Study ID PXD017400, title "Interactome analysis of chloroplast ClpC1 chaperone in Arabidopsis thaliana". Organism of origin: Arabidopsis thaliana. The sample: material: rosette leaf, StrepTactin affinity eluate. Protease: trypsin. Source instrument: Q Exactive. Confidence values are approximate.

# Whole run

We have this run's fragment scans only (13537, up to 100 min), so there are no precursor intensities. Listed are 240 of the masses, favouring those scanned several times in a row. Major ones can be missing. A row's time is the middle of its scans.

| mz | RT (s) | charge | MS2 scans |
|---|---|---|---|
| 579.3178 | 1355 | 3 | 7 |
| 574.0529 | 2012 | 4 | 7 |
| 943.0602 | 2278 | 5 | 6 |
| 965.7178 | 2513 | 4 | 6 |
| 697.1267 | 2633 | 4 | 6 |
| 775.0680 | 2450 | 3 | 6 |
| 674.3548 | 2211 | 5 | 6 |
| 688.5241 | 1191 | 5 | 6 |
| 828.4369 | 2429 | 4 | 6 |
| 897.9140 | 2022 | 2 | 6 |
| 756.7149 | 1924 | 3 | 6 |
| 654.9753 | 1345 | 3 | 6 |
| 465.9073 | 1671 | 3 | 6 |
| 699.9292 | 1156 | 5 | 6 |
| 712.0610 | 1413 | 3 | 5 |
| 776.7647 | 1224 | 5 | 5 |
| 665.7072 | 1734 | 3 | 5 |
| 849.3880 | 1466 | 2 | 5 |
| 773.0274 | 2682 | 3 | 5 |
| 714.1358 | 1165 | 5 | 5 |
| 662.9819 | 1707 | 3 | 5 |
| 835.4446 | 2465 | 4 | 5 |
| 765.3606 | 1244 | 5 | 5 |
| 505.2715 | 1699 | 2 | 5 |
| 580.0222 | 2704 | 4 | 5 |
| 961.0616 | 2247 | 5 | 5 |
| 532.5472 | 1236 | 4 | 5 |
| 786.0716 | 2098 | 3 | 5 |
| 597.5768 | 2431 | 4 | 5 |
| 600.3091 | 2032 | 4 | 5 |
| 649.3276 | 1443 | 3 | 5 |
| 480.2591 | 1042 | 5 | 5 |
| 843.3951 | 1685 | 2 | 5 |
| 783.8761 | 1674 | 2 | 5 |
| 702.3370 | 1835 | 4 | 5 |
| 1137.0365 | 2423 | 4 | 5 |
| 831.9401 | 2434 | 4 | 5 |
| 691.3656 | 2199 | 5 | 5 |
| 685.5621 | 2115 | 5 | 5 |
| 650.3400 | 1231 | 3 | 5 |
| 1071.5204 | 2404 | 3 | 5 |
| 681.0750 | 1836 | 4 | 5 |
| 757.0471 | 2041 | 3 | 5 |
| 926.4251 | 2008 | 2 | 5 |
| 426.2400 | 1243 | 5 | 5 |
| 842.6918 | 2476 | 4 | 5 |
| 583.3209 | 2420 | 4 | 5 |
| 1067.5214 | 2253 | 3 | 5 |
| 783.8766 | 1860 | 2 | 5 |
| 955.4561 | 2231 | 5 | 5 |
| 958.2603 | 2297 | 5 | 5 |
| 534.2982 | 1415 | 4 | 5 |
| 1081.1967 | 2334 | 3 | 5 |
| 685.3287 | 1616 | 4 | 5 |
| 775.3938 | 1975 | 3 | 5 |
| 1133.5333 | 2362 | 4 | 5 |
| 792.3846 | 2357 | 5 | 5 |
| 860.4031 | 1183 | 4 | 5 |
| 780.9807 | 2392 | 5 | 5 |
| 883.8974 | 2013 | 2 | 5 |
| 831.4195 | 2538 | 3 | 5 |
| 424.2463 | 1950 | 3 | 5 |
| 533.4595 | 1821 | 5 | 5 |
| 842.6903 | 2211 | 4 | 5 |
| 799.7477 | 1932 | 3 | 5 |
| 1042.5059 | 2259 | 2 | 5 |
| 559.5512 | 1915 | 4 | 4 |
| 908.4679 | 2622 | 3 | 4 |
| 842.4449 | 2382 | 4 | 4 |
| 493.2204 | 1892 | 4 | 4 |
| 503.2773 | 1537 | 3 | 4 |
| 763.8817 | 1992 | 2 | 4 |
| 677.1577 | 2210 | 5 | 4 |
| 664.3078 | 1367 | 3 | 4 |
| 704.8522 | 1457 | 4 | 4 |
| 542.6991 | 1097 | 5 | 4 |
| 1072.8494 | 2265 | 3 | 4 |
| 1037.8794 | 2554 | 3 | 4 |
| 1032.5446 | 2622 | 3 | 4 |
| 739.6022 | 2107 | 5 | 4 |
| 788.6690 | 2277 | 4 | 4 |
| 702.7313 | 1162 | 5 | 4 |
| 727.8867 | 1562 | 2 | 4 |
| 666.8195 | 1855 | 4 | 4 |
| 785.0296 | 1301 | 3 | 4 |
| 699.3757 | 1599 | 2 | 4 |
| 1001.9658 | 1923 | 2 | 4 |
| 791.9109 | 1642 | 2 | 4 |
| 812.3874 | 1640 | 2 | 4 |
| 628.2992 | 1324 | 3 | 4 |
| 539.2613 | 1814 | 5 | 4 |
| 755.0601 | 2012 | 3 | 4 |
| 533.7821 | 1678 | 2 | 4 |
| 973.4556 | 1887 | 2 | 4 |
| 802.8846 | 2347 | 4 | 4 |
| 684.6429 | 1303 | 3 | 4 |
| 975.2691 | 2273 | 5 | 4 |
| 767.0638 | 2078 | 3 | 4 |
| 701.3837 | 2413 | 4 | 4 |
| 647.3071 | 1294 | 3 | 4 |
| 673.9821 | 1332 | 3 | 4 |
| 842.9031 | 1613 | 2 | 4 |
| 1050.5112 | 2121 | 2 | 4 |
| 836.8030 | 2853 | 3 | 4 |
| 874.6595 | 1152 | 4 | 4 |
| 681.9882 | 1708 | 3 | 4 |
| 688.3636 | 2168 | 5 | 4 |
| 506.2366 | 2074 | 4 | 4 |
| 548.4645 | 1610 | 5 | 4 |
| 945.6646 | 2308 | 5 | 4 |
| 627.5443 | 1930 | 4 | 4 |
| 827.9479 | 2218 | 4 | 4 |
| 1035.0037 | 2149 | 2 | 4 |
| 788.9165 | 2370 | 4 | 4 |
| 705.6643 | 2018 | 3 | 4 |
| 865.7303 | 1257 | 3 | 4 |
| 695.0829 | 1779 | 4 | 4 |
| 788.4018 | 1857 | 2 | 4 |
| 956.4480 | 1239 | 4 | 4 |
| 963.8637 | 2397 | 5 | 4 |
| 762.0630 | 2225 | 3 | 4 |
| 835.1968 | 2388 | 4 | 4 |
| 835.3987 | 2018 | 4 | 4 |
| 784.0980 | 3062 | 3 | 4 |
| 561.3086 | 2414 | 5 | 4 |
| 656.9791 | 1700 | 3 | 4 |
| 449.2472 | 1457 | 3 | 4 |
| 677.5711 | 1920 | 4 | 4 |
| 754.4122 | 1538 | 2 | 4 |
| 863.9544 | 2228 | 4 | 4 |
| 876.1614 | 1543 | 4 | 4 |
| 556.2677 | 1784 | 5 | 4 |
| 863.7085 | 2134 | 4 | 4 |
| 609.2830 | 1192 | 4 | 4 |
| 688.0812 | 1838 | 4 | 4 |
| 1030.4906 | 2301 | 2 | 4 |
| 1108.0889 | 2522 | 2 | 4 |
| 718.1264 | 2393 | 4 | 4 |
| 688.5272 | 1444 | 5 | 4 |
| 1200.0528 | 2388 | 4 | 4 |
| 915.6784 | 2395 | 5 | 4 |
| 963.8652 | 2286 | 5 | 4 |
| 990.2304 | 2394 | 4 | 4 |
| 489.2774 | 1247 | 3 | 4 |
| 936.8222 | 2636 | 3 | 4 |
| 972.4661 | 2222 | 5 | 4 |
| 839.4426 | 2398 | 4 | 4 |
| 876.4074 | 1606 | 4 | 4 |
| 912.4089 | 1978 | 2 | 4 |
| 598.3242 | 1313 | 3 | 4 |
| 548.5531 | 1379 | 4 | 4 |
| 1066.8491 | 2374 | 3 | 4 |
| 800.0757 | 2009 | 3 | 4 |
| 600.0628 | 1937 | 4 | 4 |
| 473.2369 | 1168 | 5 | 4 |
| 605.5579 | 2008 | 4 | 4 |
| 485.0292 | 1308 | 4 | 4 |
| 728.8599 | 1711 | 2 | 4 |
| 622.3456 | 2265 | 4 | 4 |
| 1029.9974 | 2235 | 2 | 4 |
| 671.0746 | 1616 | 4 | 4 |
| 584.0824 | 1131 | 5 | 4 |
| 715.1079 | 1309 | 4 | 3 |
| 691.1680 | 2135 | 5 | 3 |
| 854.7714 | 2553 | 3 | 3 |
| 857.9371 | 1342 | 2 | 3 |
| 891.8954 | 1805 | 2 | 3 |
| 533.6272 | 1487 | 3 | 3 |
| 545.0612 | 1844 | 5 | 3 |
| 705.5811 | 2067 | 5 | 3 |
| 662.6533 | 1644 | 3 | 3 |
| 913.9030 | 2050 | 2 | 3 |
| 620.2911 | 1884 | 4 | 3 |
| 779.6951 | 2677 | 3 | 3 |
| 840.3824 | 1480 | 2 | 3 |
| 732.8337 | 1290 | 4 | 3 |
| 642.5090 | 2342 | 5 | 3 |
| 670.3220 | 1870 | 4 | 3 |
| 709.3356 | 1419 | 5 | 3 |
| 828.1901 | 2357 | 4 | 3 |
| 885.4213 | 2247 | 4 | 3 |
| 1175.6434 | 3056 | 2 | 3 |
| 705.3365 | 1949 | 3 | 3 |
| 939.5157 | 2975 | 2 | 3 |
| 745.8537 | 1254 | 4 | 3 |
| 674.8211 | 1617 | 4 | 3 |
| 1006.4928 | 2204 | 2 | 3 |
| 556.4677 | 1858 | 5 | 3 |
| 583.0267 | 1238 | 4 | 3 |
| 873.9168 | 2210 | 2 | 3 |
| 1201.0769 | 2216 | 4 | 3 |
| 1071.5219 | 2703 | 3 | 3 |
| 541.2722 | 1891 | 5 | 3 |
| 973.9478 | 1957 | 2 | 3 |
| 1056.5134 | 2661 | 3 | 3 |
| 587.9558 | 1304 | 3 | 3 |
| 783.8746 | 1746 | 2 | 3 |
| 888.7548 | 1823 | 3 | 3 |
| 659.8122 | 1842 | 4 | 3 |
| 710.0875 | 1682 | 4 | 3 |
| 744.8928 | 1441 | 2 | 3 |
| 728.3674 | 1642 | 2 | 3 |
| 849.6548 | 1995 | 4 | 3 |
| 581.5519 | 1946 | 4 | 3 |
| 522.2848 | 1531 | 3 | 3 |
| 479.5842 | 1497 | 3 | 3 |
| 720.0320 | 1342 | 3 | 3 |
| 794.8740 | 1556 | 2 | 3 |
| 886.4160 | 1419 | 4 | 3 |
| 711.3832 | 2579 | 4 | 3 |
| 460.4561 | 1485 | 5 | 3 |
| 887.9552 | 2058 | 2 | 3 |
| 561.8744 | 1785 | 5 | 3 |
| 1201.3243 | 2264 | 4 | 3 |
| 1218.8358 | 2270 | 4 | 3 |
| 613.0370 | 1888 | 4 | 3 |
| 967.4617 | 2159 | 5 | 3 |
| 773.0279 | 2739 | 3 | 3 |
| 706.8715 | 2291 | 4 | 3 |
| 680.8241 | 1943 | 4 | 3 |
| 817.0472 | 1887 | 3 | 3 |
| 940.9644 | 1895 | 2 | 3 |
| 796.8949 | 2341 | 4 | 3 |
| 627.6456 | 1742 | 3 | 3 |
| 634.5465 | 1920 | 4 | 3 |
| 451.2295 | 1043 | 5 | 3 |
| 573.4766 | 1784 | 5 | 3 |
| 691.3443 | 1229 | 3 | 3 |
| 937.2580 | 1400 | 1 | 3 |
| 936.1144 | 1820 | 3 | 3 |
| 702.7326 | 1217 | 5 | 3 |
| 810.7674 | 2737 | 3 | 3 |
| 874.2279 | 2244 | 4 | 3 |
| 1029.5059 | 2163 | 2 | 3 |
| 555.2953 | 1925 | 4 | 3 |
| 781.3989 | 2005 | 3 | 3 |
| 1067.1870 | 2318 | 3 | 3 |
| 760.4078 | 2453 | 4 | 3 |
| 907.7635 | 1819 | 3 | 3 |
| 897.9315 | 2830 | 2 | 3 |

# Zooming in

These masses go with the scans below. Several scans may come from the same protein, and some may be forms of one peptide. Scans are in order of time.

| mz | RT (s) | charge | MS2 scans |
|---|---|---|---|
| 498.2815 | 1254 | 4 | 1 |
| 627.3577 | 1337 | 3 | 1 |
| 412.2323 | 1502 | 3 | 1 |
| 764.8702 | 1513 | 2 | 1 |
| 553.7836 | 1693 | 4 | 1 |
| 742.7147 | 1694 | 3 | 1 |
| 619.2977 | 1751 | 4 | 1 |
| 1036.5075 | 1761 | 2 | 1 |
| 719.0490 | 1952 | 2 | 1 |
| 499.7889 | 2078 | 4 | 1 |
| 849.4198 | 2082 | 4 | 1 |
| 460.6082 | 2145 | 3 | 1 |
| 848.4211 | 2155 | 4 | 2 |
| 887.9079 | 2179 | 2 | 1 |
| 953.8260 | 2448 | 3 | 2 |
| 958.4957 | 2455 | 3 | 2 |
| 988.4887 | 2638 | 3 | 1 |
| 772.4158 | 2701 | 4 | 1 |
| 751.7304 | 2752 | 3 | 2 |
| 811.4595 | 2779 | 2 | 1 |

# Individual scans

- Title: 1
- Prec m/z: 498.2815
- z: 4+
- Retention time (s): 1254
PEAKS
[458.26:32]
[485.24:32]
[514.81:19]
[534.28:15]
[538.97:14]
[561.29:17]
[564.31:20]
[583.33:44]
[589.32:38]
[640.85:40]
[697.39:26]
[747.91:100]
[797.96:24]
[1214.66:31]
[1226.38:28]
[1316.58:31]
Identified fragments: 458.26 (y8^2+), 514.81 (y9^2+ +L), 583.33 (y10^2+ +H), 640.85 (y11^2+ +D), 697.39 (y12^2+ +L), 747.91 (y13^2+ +T), 564.31 (y15^3+ +PV)
First choice: GKNPVTLDHLSVRGNNIR, probability 0.90

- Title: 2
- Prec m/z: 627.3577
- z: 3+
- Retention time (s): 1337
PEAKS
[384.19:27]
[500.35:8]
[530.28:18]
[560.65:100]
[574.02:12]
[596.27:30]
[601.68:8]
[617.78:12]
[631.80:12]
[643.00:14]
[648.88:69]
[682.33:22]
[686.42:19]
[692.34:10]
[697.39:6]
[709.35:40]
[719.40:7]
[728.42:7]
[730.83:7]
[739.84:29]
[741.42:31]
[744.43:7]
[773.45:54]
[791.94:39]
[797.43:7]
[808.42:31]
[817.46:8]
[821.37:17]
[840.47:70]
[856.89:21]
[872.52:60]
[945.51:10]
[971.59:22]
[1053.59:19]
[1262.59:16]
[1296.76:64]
Identified fragments: 500.35 (y4), 686.42 (y6 +DA), 773.45 (y7 +S), 872.52 (y8 +V), 971.59 (y9 +V), 1296.76 (y12 +PDL), 648.88 (y12^2+), 741.42 (y14^2+ +AN), 791.94 (y15^2+ +T), 840.47 (y16^2+ +P), 560.65 (y16^3+), 697.39 (y13-NH3^2+), 384.19 (internal PTAN), 596.27 (internal PTANPD)
First choice: SLPTANPDLVVSDAKKPK, probability 0.99

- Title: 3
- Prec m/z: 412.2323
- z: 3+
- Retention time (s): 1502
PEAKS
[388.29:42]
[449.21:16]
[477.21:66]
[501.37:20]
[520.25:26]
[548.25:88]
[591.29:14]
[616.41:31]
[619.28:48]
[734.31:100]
Identified fragments: 388.29 (y3 +IKK), 501.37 (y4 +I), 616.41 (y5 +D), 619.28 (b5), 734.31 (b6 +D)
First choice: IEQM(+15.99)TDIIKK, probability 0.80

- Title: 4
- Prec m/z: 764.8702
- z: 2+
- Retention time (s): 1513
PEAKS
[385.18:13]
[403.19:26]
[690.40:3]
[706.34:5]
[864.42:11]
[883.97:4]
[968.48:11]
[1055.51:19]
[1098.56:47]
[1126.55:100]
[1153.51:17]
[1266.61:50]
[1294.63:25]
Identified fragments: 403.19 (y4), 1153.51 (y11), 1266.61 (y12 +L), 690.40 (b6), 968.48 (b8 +YD), 1055.51 (b9 +S), 1126.55 (b10 +A), 1294.63 (b12 +PA), 1098.56 (a10)
First choice: YVLTGRYDSAPATD, probability 0.99

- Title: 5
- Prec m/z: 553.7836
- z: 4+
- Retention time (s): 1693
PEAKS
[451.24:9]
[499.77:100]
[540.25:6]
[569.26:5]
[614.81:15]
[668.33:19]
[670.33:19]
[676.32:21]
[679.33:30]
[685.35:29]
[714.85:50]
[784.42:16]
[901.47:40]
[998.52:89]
Identified fragments: 676.32 (y4), 901.47 (y6 +PK), 451.24 (y6^2+), 998.52 (y7 +P), 499.77 (y7^2+), 614.81 (y9^2+ +TE), 679.33 (y10^2+ +E), 714.85 (y11^2+ +A), 685.35 (b6), 784.42 (b7 +V), 670.33 (y10-H2O^2+), 668.33 (b6-NH3)
First choice: VKVDENVAETEPPKWWER, probability 0.90

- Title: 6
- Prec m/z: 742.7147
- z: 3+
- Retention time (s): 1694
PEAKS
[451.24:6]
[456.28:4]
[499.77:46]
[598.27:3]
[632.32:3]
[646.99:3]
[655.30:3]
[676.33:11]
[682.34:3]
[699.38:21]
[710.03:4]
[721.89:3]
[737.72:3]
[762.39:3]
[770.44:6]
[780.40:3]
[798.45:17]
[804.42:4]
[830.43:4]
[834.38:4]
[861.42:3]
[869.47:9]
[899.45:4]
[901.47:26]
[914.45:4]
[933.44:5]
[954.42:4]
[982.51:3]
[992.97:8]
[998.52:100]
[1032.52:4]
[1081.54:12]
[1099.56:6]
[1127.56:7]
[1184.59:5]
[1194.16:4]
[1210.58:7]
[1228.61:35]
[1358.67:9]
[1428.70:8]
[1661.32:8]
Relative to scan 5, the neutral mass is about 14.02 Da heavier. Shared peaks include that scan's y4, y6 and y6^2+. Shifted by that mass: that scan's b6 to 699.38, b7 to 798.45.
Identified fragments: 676.33 (y4), 804.42 (y5 +K), 901.47 (y6 +P), 451.24 (y6^2+), 1127.56 (y8 +EP), 1428.70 (y11 +AET), 992.97 (y16^2+), 456.28 (b4), 699.38 (b6 +EN), 798.45 (b7 +V), 869.47 (b8 +A), 998.52 (b9 +E), 499.77 (b9^2+), 1099.56 (b10 +T), 1228.61 (b11 +E), 682.34 (b6-NH3), 1081.54 (b10-H2O), 1210.58 (b11-H2O)
First choice: VK(+14.02)VDENVAETEPPKWWER, probability 0.80; alternatively VKVD(+14.02)ENVAETEPPKWWER, probability 0.05

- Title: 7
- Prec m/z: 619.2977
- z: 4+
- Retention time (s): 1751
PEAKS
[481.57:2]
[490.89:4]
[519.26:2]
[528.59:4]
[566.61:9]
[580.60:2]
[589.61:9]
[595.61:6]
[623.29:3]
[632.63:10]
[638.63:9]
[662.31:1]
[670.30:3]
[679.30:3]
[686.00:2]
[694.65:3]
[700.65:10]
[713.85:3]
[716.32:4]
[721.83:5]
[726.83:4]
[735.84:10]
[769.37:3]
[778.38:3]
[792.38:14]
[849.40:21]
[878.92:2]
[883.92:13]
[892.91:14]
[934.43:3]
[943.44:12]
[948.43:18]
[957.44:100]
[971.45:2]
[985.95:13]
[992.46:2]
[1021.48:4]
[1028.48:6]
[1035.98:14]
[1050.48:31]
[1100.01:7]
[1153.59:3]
Identified fragments: nothing assigned
First choice: no reliable match

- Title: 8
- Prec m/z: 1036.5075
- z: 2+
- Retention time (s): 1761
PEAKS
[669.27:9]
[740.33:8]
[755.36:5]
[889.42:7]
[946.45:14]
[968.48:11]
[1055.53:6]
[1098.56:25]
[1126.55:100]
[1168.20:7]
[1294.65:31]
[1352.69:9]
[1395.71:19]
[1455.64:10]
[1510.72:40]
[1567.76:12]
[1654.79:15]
Compared with scan 4, this peptide measures about 543.27 Da heavier. The peaks in common include that scan's b8, b9, b10 and b12. Moved by the same mass: scan 4's y4 to 946.45 (y11 here).
Identified fragments: 946.45 (y11), 968.48 (b8), 1055.53 (b9 +S), 1126.55 (b10 +A), 1294.65 (b12 +PA), 1395.71 (b13 +T), 1510.72 (b14 +D), 1567.76 (b15 +G), 1654.79 (b16 +S), 1098.56 (a10)
First choice: YVLTGRYDSAPATDGSGTALG, probability 0.90

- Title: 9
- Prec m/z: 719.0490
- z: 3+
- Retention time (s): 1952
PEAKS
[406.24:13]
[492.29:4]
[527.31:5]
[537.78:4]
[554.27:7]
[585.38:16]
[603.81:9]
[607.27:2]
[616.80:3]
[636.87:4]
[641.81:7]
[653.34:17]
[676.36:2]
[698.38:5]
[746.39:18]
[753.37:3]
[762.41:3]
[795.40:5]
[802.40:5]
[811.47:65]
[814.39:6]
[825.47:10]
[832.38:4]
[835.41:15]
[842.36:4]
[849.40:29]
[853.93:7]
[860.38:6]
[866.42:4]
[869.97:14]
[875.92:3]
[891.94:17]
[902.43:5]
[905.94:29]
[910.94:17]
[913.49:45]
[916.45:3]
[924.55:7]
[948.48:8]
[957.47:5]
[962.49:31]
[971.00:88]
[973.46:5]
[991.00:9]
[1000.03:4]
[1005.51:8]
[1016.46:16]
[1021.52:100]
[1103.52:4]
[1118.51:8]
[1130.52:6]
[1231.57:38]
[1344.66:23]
Identified fragments: 585.38 (y5), 811.47 (y7 +PE), 406.24 (y7^2+), 924.55 (y8 +I), 869.97 (y14^2+), 913.49 (y15^2+ +S), 971.00 (y16^2+ +D), 1021.52 (y17^2+ +T), 916.45 (b8), 1231.57 (b10 +WE), 1344.66 (b11 +I), 991.00 (b17^2+), 962.49 (y16-NH3^2+)
First choice: ITDSSQQRWEIPETVIPR, probability 0.99

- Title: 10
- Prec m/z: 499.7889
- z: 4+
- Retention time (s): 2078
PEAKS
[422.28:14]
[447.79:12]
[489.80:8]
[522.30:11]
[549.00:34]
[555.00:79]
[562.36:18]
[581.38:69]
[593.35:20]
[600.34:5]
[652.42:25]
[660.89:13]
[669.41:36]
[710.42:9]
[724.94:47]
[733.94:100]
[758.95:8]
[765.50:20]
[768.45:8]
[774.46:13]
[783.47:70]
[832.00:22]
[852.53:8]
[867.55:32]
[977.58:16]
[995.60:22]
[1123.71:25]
Identified fragments: 422.28 (y3 +FKK), 867.55 (y7), 995.60 (y8 +Q), 1123.71 (y9 +K), 562.36 (y9^2+), 669.41 (y11^2+ +TI), 733.94 (y12^2+ +E), 783.47 (y13^2+ +V), 832.00 (y14^2+ +P), 555.00 (y14^3+), 593.35 (y15^3+ +D), 489.80 (y8-NH3^2+), 724.94 (y12-H2O^2+), 774.46 (y13-H2O^2+)
First choice: AFDPVETIKQGFIKFKK, probability 0.99

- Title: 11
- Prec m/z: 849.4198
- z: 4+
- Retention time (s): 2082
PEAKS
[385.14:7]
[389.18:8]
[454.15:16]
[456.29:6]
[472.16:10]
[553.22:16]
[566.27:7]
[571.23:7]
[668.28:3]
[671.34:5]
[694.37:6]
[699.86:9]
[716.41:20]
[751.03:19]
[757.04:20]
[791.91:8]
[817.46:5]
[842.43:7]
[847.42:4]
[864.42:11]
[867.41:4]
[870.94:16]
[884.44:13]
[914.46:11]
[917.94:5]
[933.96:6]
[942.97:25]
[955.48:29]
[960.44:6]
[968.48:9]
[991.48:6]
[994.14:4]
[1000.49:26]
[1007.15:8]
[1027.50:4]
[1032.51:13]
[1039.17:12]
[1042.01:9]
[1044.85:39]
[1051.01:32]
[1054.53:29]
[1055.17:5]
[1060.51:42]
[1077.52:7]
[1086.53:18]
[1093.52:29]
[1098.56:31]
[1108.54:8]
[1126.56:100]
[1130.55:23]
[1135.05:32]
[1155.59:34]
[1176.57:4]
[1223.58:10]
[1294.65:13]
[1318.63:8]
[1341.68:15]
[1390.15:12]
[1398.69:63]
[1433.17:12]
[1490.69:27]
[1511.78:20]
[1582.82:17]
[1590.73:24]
Against scan 8, this peptide measures about 1322.65 Da heavier. Shared peaks include scan 8's b8, b10 and b12.
Identified fragments: 566.27 (y4), 694.37 (y5 +K), 884.44 (y6 +W(+3.99)), 955.48 (y7 +A), 1054.53 (y8 +V), 1155.59 (y9 +T), 1341.68 (y10 +W), 671.34 (y10^2+), 1398.69 (y11 +G), 699.86 (y11^2+), 1511.78 (y12 +L), 1582.82 (y13 +A), 791.91 (y13^2+), 842.43 (y14^2+ +T), 870.94 (y15^2+ +G), 914.46 (y16^2+ +S), 942.97 (y17^2+ +G), 1000.49 (y18^2+ +D), 1051.01 (y19^2+ +T), 1086.53 (y20^2+ +A), 1135.05 (y21^2+ +P), 757.04 (y21^3+), 1007.15 (y28^3+), 1044.85 (y29^3+ +L), 968.48 (b8), 1126.56 (b10 +SA), 1294.65 (b12 +PA), 1027.50 (b21^2+), 867.41 (y6-NH3), 933.96 (y17-H2O^2+), 991.48 (y18-H2O^2+), 1042.01 (y19-H2O^2+), 1077.52 (y20-H2O^2+), 1108.54 (b10-H2O), 1098.56 (a10)
First choice: YVLTGRYDSAPATDGSGTALGWTVAW(+3.99)KNNYR, probability 0.90

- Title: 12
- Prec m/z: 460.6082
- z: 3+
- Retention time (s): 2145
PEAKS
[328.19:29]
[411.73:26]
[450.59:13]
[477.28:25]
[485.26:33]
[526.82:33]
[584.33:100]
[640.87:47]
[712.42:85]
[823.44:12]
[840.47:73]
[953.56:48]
Identified fragments: 485.26 (y3 +FYR), 584.33 (y4 +V), 712.42 (y5 +K), 840.47 (y6 +Q), 953.56 (y7 +L), 477.28 (y7^2+), 526.82 (y8^2+ +V), 640.87 (y10^2+ +LD), 328.19 (b3 +VLD), 823.44 (y6-NH3)
First choice: VLDVLQKVFYR, probability 0.99

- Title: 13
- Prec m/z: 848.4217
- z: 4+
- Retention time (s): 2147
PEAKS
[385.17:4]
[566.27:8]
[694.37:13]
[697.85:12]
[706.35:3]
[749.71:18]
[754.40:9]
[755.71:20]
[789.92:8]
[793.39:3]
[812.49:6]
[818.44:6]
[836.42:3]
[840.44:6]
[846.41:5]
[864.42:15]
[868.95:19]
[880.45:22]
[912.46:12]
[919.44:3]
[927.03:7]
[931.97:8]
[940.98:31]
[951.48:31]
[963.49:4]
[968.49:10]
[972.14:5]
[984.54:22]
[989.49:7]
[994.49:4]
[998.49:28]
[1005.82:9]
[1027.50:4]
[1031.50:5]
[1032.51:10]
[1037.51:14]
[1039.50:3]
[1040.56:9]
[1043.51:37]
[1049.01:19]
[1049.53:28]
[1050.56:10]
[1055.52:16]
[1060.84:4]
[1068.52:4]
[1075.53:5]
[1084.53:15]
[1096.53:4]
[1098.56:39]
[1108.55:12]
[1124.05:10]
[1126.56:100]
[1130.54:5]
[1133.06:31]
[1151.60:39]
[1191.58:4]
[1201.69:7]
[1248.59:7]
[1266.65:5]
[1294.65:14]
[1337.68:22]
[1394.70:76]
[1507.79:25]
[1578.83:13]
Compared with scan 11, the neutral mass is about 3.99 Da lighter. Shared peaks include that scan's b8, b10, b12, b21^2+, y4 and y5. Shifted by that mass: that scan's y6 to 880.45, y7 to 951.48, y8 to 1050.56, y9 to 1151.60, y10 to 1337.68.
Identified fragments: 566.27 (y4), 694.37 (y5 +K), 880.45 (y6 +W), 951.48 (y7 +A), 1050.56 (y8 +V), 1151.60 (y9 +T), 1337.68 (y10 +W), 1394.70 (y11 +G), 697.85 (y11^2+), 1507.79 (y12 +L), 754.40 (y12^2+), 1578.83 (y13 +A), 789.92 (y13^2+), 840.44 (y14^2+ +T), 868.95 (y15^2+ +G), 912.46 (y16^2+ +S), 940.98 (y17^2+ +G), 998.49 (y18^2+ +D), 1049.01 (y19^2+ +T), 1084.53 (y20^2+ +A), 1133.06 (y21^2+ +P), 755.71 (y21^3+), 972.14 (y27^3+), 1005.82 (y28^3+ +T), 1043.51 (y29^3+ +L), 968.49 (b8), 1055.52 (b9 +S), 1126.56 (b10 +A), 1294.65 (b12 +PA), 1027.50 (b21^2+), 931.97 (y17-H2O^2+), 989.49 (y18-H2O^2+), 1075.53 (y20-H2O^2+), 1124.05 (y21-H2O^2+), 1037.51 (b9-H2O), 1108.55 (b10-H2O), 1098.56 (a10), 1266.65 (a12), 385.17 (internal PATD)
First choice: YVLTGRYDSAPATDGSGTALGWTVAWKNNYR, probability 0.99

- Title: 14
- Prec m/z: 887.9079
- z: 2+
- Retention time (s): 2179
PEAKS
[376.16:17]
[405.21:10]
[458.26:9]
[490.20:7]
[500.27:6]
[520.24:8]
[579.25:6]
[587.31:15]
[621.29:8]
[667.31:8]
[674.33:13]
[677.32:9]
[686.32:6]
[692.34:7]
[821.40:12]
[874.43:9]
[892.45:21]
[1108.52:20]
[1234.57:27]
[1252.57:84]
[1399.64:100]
Identified fragments: 667.31 (y6), 458.26 (b4), 587.31 (b5 +E), 674.33 (b6 +S), 821.40 (b7 +F), 892.45 (b8 +A), 1108.52 (b10 +SE), 1252.57 (b12 +SG), 1399.64 (b13 +F), 874.43 (b8-H2O), 1234.57 (b12-H2O), 405.21 (internal SGFL), 500.27 (internal KELE)
First choice: SKELESFASESGFLDE, probability 0.99

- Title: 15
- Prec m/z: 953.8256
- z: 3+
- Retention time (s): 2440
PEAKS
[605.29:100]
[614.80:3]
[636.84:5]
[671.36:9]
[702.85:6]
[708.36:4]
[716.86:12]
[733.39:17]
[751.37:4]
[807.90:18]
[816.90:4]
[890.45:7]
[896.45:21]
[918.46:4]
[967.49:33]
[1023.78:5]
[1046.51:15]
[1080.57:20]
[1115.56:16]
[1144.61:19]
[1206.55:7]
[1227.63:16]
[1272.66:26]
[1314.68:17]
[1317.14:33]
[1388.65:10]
Identified fragments: 605.29 (y6), 733.39 (y7 +K), 896.45 (y8 +Y), 967.49 (y9 +A), 1080.57 (y10 +I), 1227.63 (y11 +F), 1314.68 (y12 +S), 1317.14 (y23^2+), 1144.61 (b10), 1272.66 (b11 +Q), 636.84 (b11^2+), 716.86 (b12^2+ +C(+57.02)), 816.90 (b14^2+ +IS), 890.45 (b15^2+ +F), 807.90 (b14-H2O^2+)
First choice: IIGFDNTRQVQC(+57.02)ISFIAYKPPSFTG, probability 0.90

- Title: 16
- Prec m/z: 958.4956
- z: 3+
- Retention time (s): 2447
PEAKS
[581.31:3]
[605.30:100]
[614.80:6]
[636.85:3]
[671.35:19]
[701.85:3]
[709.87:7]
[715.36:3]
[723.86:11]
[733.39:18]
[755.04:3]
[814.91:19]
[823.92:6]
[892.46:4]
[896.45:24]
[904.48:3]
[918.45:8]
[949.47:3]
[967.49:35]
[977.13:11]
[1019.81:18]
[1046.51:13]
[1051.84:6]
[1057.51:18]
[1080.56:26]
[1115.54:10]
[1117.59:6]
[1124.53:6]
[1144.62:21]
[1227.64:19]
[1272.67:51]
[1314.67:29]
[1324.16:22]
Identified fragments: 605.30 (y6), 733.39 (y7 +K), 896.45 (y8 +Y), 967.49 (y9 +A), 1227.64 (y11 +FI), 1314.67 (y12 +S), 1324.16 (y23^2+), 1144.62 (b10), 1272.67 (b11 +Q), 636.85 (b11^2+), 723.86 (b12^2+ +C(+71.04)), 823.92 (b14^2+ +IS), 814.91 (b14-H2O^2+)
First choice: IIGFDNTRQVQC(+71.04)ISFIAYKPPSFTG, probability 0.40

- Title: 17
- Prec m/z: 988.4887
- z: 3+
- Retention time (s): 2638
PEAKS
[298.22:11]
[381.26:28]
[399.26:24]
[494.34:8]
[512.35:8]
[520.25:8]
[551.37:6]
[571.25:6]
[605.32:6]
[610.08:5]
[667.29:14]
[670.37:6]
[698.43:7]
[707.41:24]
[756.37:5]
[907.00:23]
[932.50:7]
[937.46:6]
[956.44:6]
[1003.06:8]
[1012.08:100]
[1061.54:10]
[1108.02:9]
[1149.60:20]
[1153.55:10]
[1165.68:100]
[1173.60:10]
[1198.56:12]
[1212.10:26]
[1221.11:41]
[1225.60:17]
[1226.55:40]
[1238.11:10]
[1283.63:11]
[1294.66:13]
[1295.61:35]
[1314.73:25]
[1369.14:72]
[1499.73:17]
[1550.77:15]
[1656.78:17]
Identified fragments: 667.29 (y6), 1226.55 (y22^2+), 1369.14 (y25^2+ +ATL), 298.22 (b3 +ILA), 399.26 (b4 +T), 512.35 (b5 +L), 932.50 (b9), 1061.54 (b10 +E), 1221.11 (b23^2+), 1294.66 (b24^2+ +F), 494.34 (b5-H2O), 698.43 (b7-H2O), 1212.10 (b23-H2O^2+)
First choice: ILATLGFTDEKSKELESFASESGFLDE, probability 0.90

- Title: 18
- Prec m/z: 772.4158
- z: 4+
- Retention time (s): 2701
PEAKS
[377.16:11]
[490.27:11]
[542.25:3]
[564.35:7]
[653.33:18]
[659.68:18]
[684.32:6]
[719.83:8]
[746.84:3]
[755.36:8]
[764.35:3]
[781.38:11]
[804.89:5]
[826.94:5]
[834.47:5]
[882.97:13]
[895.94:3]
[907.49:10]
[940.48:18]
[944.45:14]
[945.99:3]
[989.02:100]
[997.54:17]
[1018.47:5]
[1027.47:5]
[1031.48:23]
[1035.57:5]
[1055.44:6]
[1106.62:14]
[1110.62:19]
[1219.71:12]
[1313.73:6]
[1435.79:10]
Identified fragments: 564.35 (y4), 907.49 (y7 +EVD), 1035.57 (y8 +K), 1106.62 (y9 +A), 1219.71 (y10 +L), 882.97 (y15^2+), 940.48 (y16^2+ +D), 989.02 (y17^2+ +P), 659.68 (y17^3+), 834.47 (b7), 997.54 (b8 +Y), 1110.62 (b9 +L), 1435.79 (b12 +PDL), 490.27 (b8-H2O^2+)
First choice: KKFETLSYLPDLTDSELAKEVDYLIR, probability 0.90

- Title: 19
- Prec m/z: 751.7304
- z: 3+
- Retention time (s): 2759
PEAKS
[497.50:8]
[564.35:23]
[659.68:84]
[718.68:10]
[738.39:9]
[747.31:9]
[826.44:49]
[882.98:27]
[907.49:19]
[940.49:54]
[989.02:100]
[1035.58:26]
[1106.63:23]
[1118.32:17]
Relative to scan 18, the neutral mass is about 833.46 Da lighter. Recurring here: scan 18's y4, y7, y8, y9, y15^2+, y16^2+, y17^2+ and y17^3+.
Identified fragments: 564.35 (y4), 907.49 (y7 +EVD), 1035.58 (y8 +K), 1106.63 (y9 +A), 826.44 (y14^2+), 882.98 (y15^2+ +L), 940.49 (y16^2+ +D), 989.02 (y17^2+ +P), 659.68 (y17^3+)
First choice: YLPDLTDSELAKEVDYLIR, probability 0.90

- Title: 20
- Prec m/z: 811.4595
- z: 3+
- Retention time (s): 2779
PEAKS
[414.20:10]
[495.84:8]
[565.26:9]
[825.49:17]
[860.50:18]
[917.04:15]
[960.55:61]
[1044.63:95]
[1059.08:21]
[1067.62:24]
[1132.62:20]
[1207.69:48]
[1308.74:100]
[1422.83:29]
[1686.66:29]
Identified fragments: 1044.63 (y9), 1207.69 (y10 +Y), 1308.74 (y11 +T), 860.50 (y15^2+), 917.04 (y16^2+ +L), 960.55 (y17^2+ +S), 414.20 (b4)
First choice: EAVNVSLANLLTYPFVREGLVK, probability 0.90

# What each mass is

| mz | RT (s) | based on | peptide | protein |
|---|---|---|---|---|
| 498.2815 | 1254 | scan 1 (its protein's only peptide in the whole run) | GKNPVTLDHLSVRGNNIR | SMD1B (rests on one peptide) |
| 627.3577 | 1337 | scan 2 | SLPTANPDLVVSDAKKPK | CLPT2 |
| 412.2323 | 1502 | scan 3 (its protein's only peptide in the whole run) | IEQM(+15.99)TDIIKK (uncertain) | KIN14D, if the peptide is right (rests on one peptide) |
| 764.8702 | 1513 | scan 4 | YVLTGRYDSAPATD | Streptavidin (P22629) of Streptomyces avidinii, a contaminant |
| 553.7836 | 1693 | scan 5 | VKVDENVAETEPPKWWER | At4g29670 |
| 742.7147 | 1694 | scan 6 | VK(+14.02)VDENVAETEPPKWWER (site uncertain) | At4g29670 |
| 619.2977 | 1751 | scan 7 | not assigned | - |
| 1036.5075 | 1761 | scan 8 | YVLTGRYDSAPATDGSGTALG | Streptavidin (P22629) of Streptomyces avidinii, a contaminant |
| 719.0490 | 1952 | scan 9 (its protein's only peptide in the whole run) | ITDSSQQRWEIPETVIPR | Maltase (A0A7G2FDZ4) (rests on one peptide) |
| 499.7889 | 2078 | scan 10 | AFDPVETIKQGFIKFKK | BCA1 |
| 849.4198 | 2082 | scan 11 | YVLTGRYDSAPATDGSGTALGWTVAW(+3.99)KNNYR | Streptavidin (P22629) of Streptomyces avidinii, a contaminant |
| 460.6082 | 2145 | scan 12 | VLDVLQKVFYR | CHLP |
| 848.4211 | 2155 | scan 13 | YVLTGRYDSAPATDGSGTALGWTVAWKNNYR | Streptavidin (P22629) of Streptomyces avidinii, a contaminant |
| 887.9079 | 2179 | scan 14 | SKELESFASESGFLDE | CLPT2 |
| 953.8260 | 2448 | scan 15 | IIGFDNTRQVQC(+57.02)ISFIAYKPPSFTG | RBCS-1A |
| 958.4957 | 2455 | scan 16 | IIGFDNTRQVQC(+71.04)ISFIAYKPPSFTG (only a guess) | RBCS-1A, if the peptide is right |
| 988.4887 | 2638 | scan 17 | ILATLGFTDEKSKELESFASESGFLDE | CLPT2 |
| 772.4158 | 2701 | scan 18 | KKFETLSYLPDLTDSELAKEVDYLIR | RBCS-1A |
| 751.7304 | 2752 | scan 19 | YLPDLTDSELAKEVDYLIR | RBCS-1A |
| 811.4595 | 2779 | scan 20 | EAVNVSLANLLTYPFVREGLVK | BCA1 |

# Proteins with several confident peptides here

- Scans 2, 14 and 17: 3 peptides of ATP-dependent Clp protease ATP-binding subunit CLPT2, chloroplastic (CLPT2, Q8GW78). These scans cover residues 76-93 and 215-241 of its 241 residues.
- Scans 4, 8, 11 and 13: 3 peptides of Streptavidin (P22629, Streptomyces avidinii), a common contaminant. These scans cover residues 78-108 of its 183 residues.
- Scans 10 and 20: 2 peptides of Beta carbonic anhydrase 1, chloroplastic (BCA1, P27140). These scans cover residues 125-141 and 283-304 of its 347 residues.
- Scans 15, 18 and 19: 3 peptides of Ribulose bisphosphate carboxylase small subunit 1A, chloroplastic (RBCS-1A, P10795). These scans cover residues 65-90 and 156-180 of its 180 residues. Scan 16 may belong here too.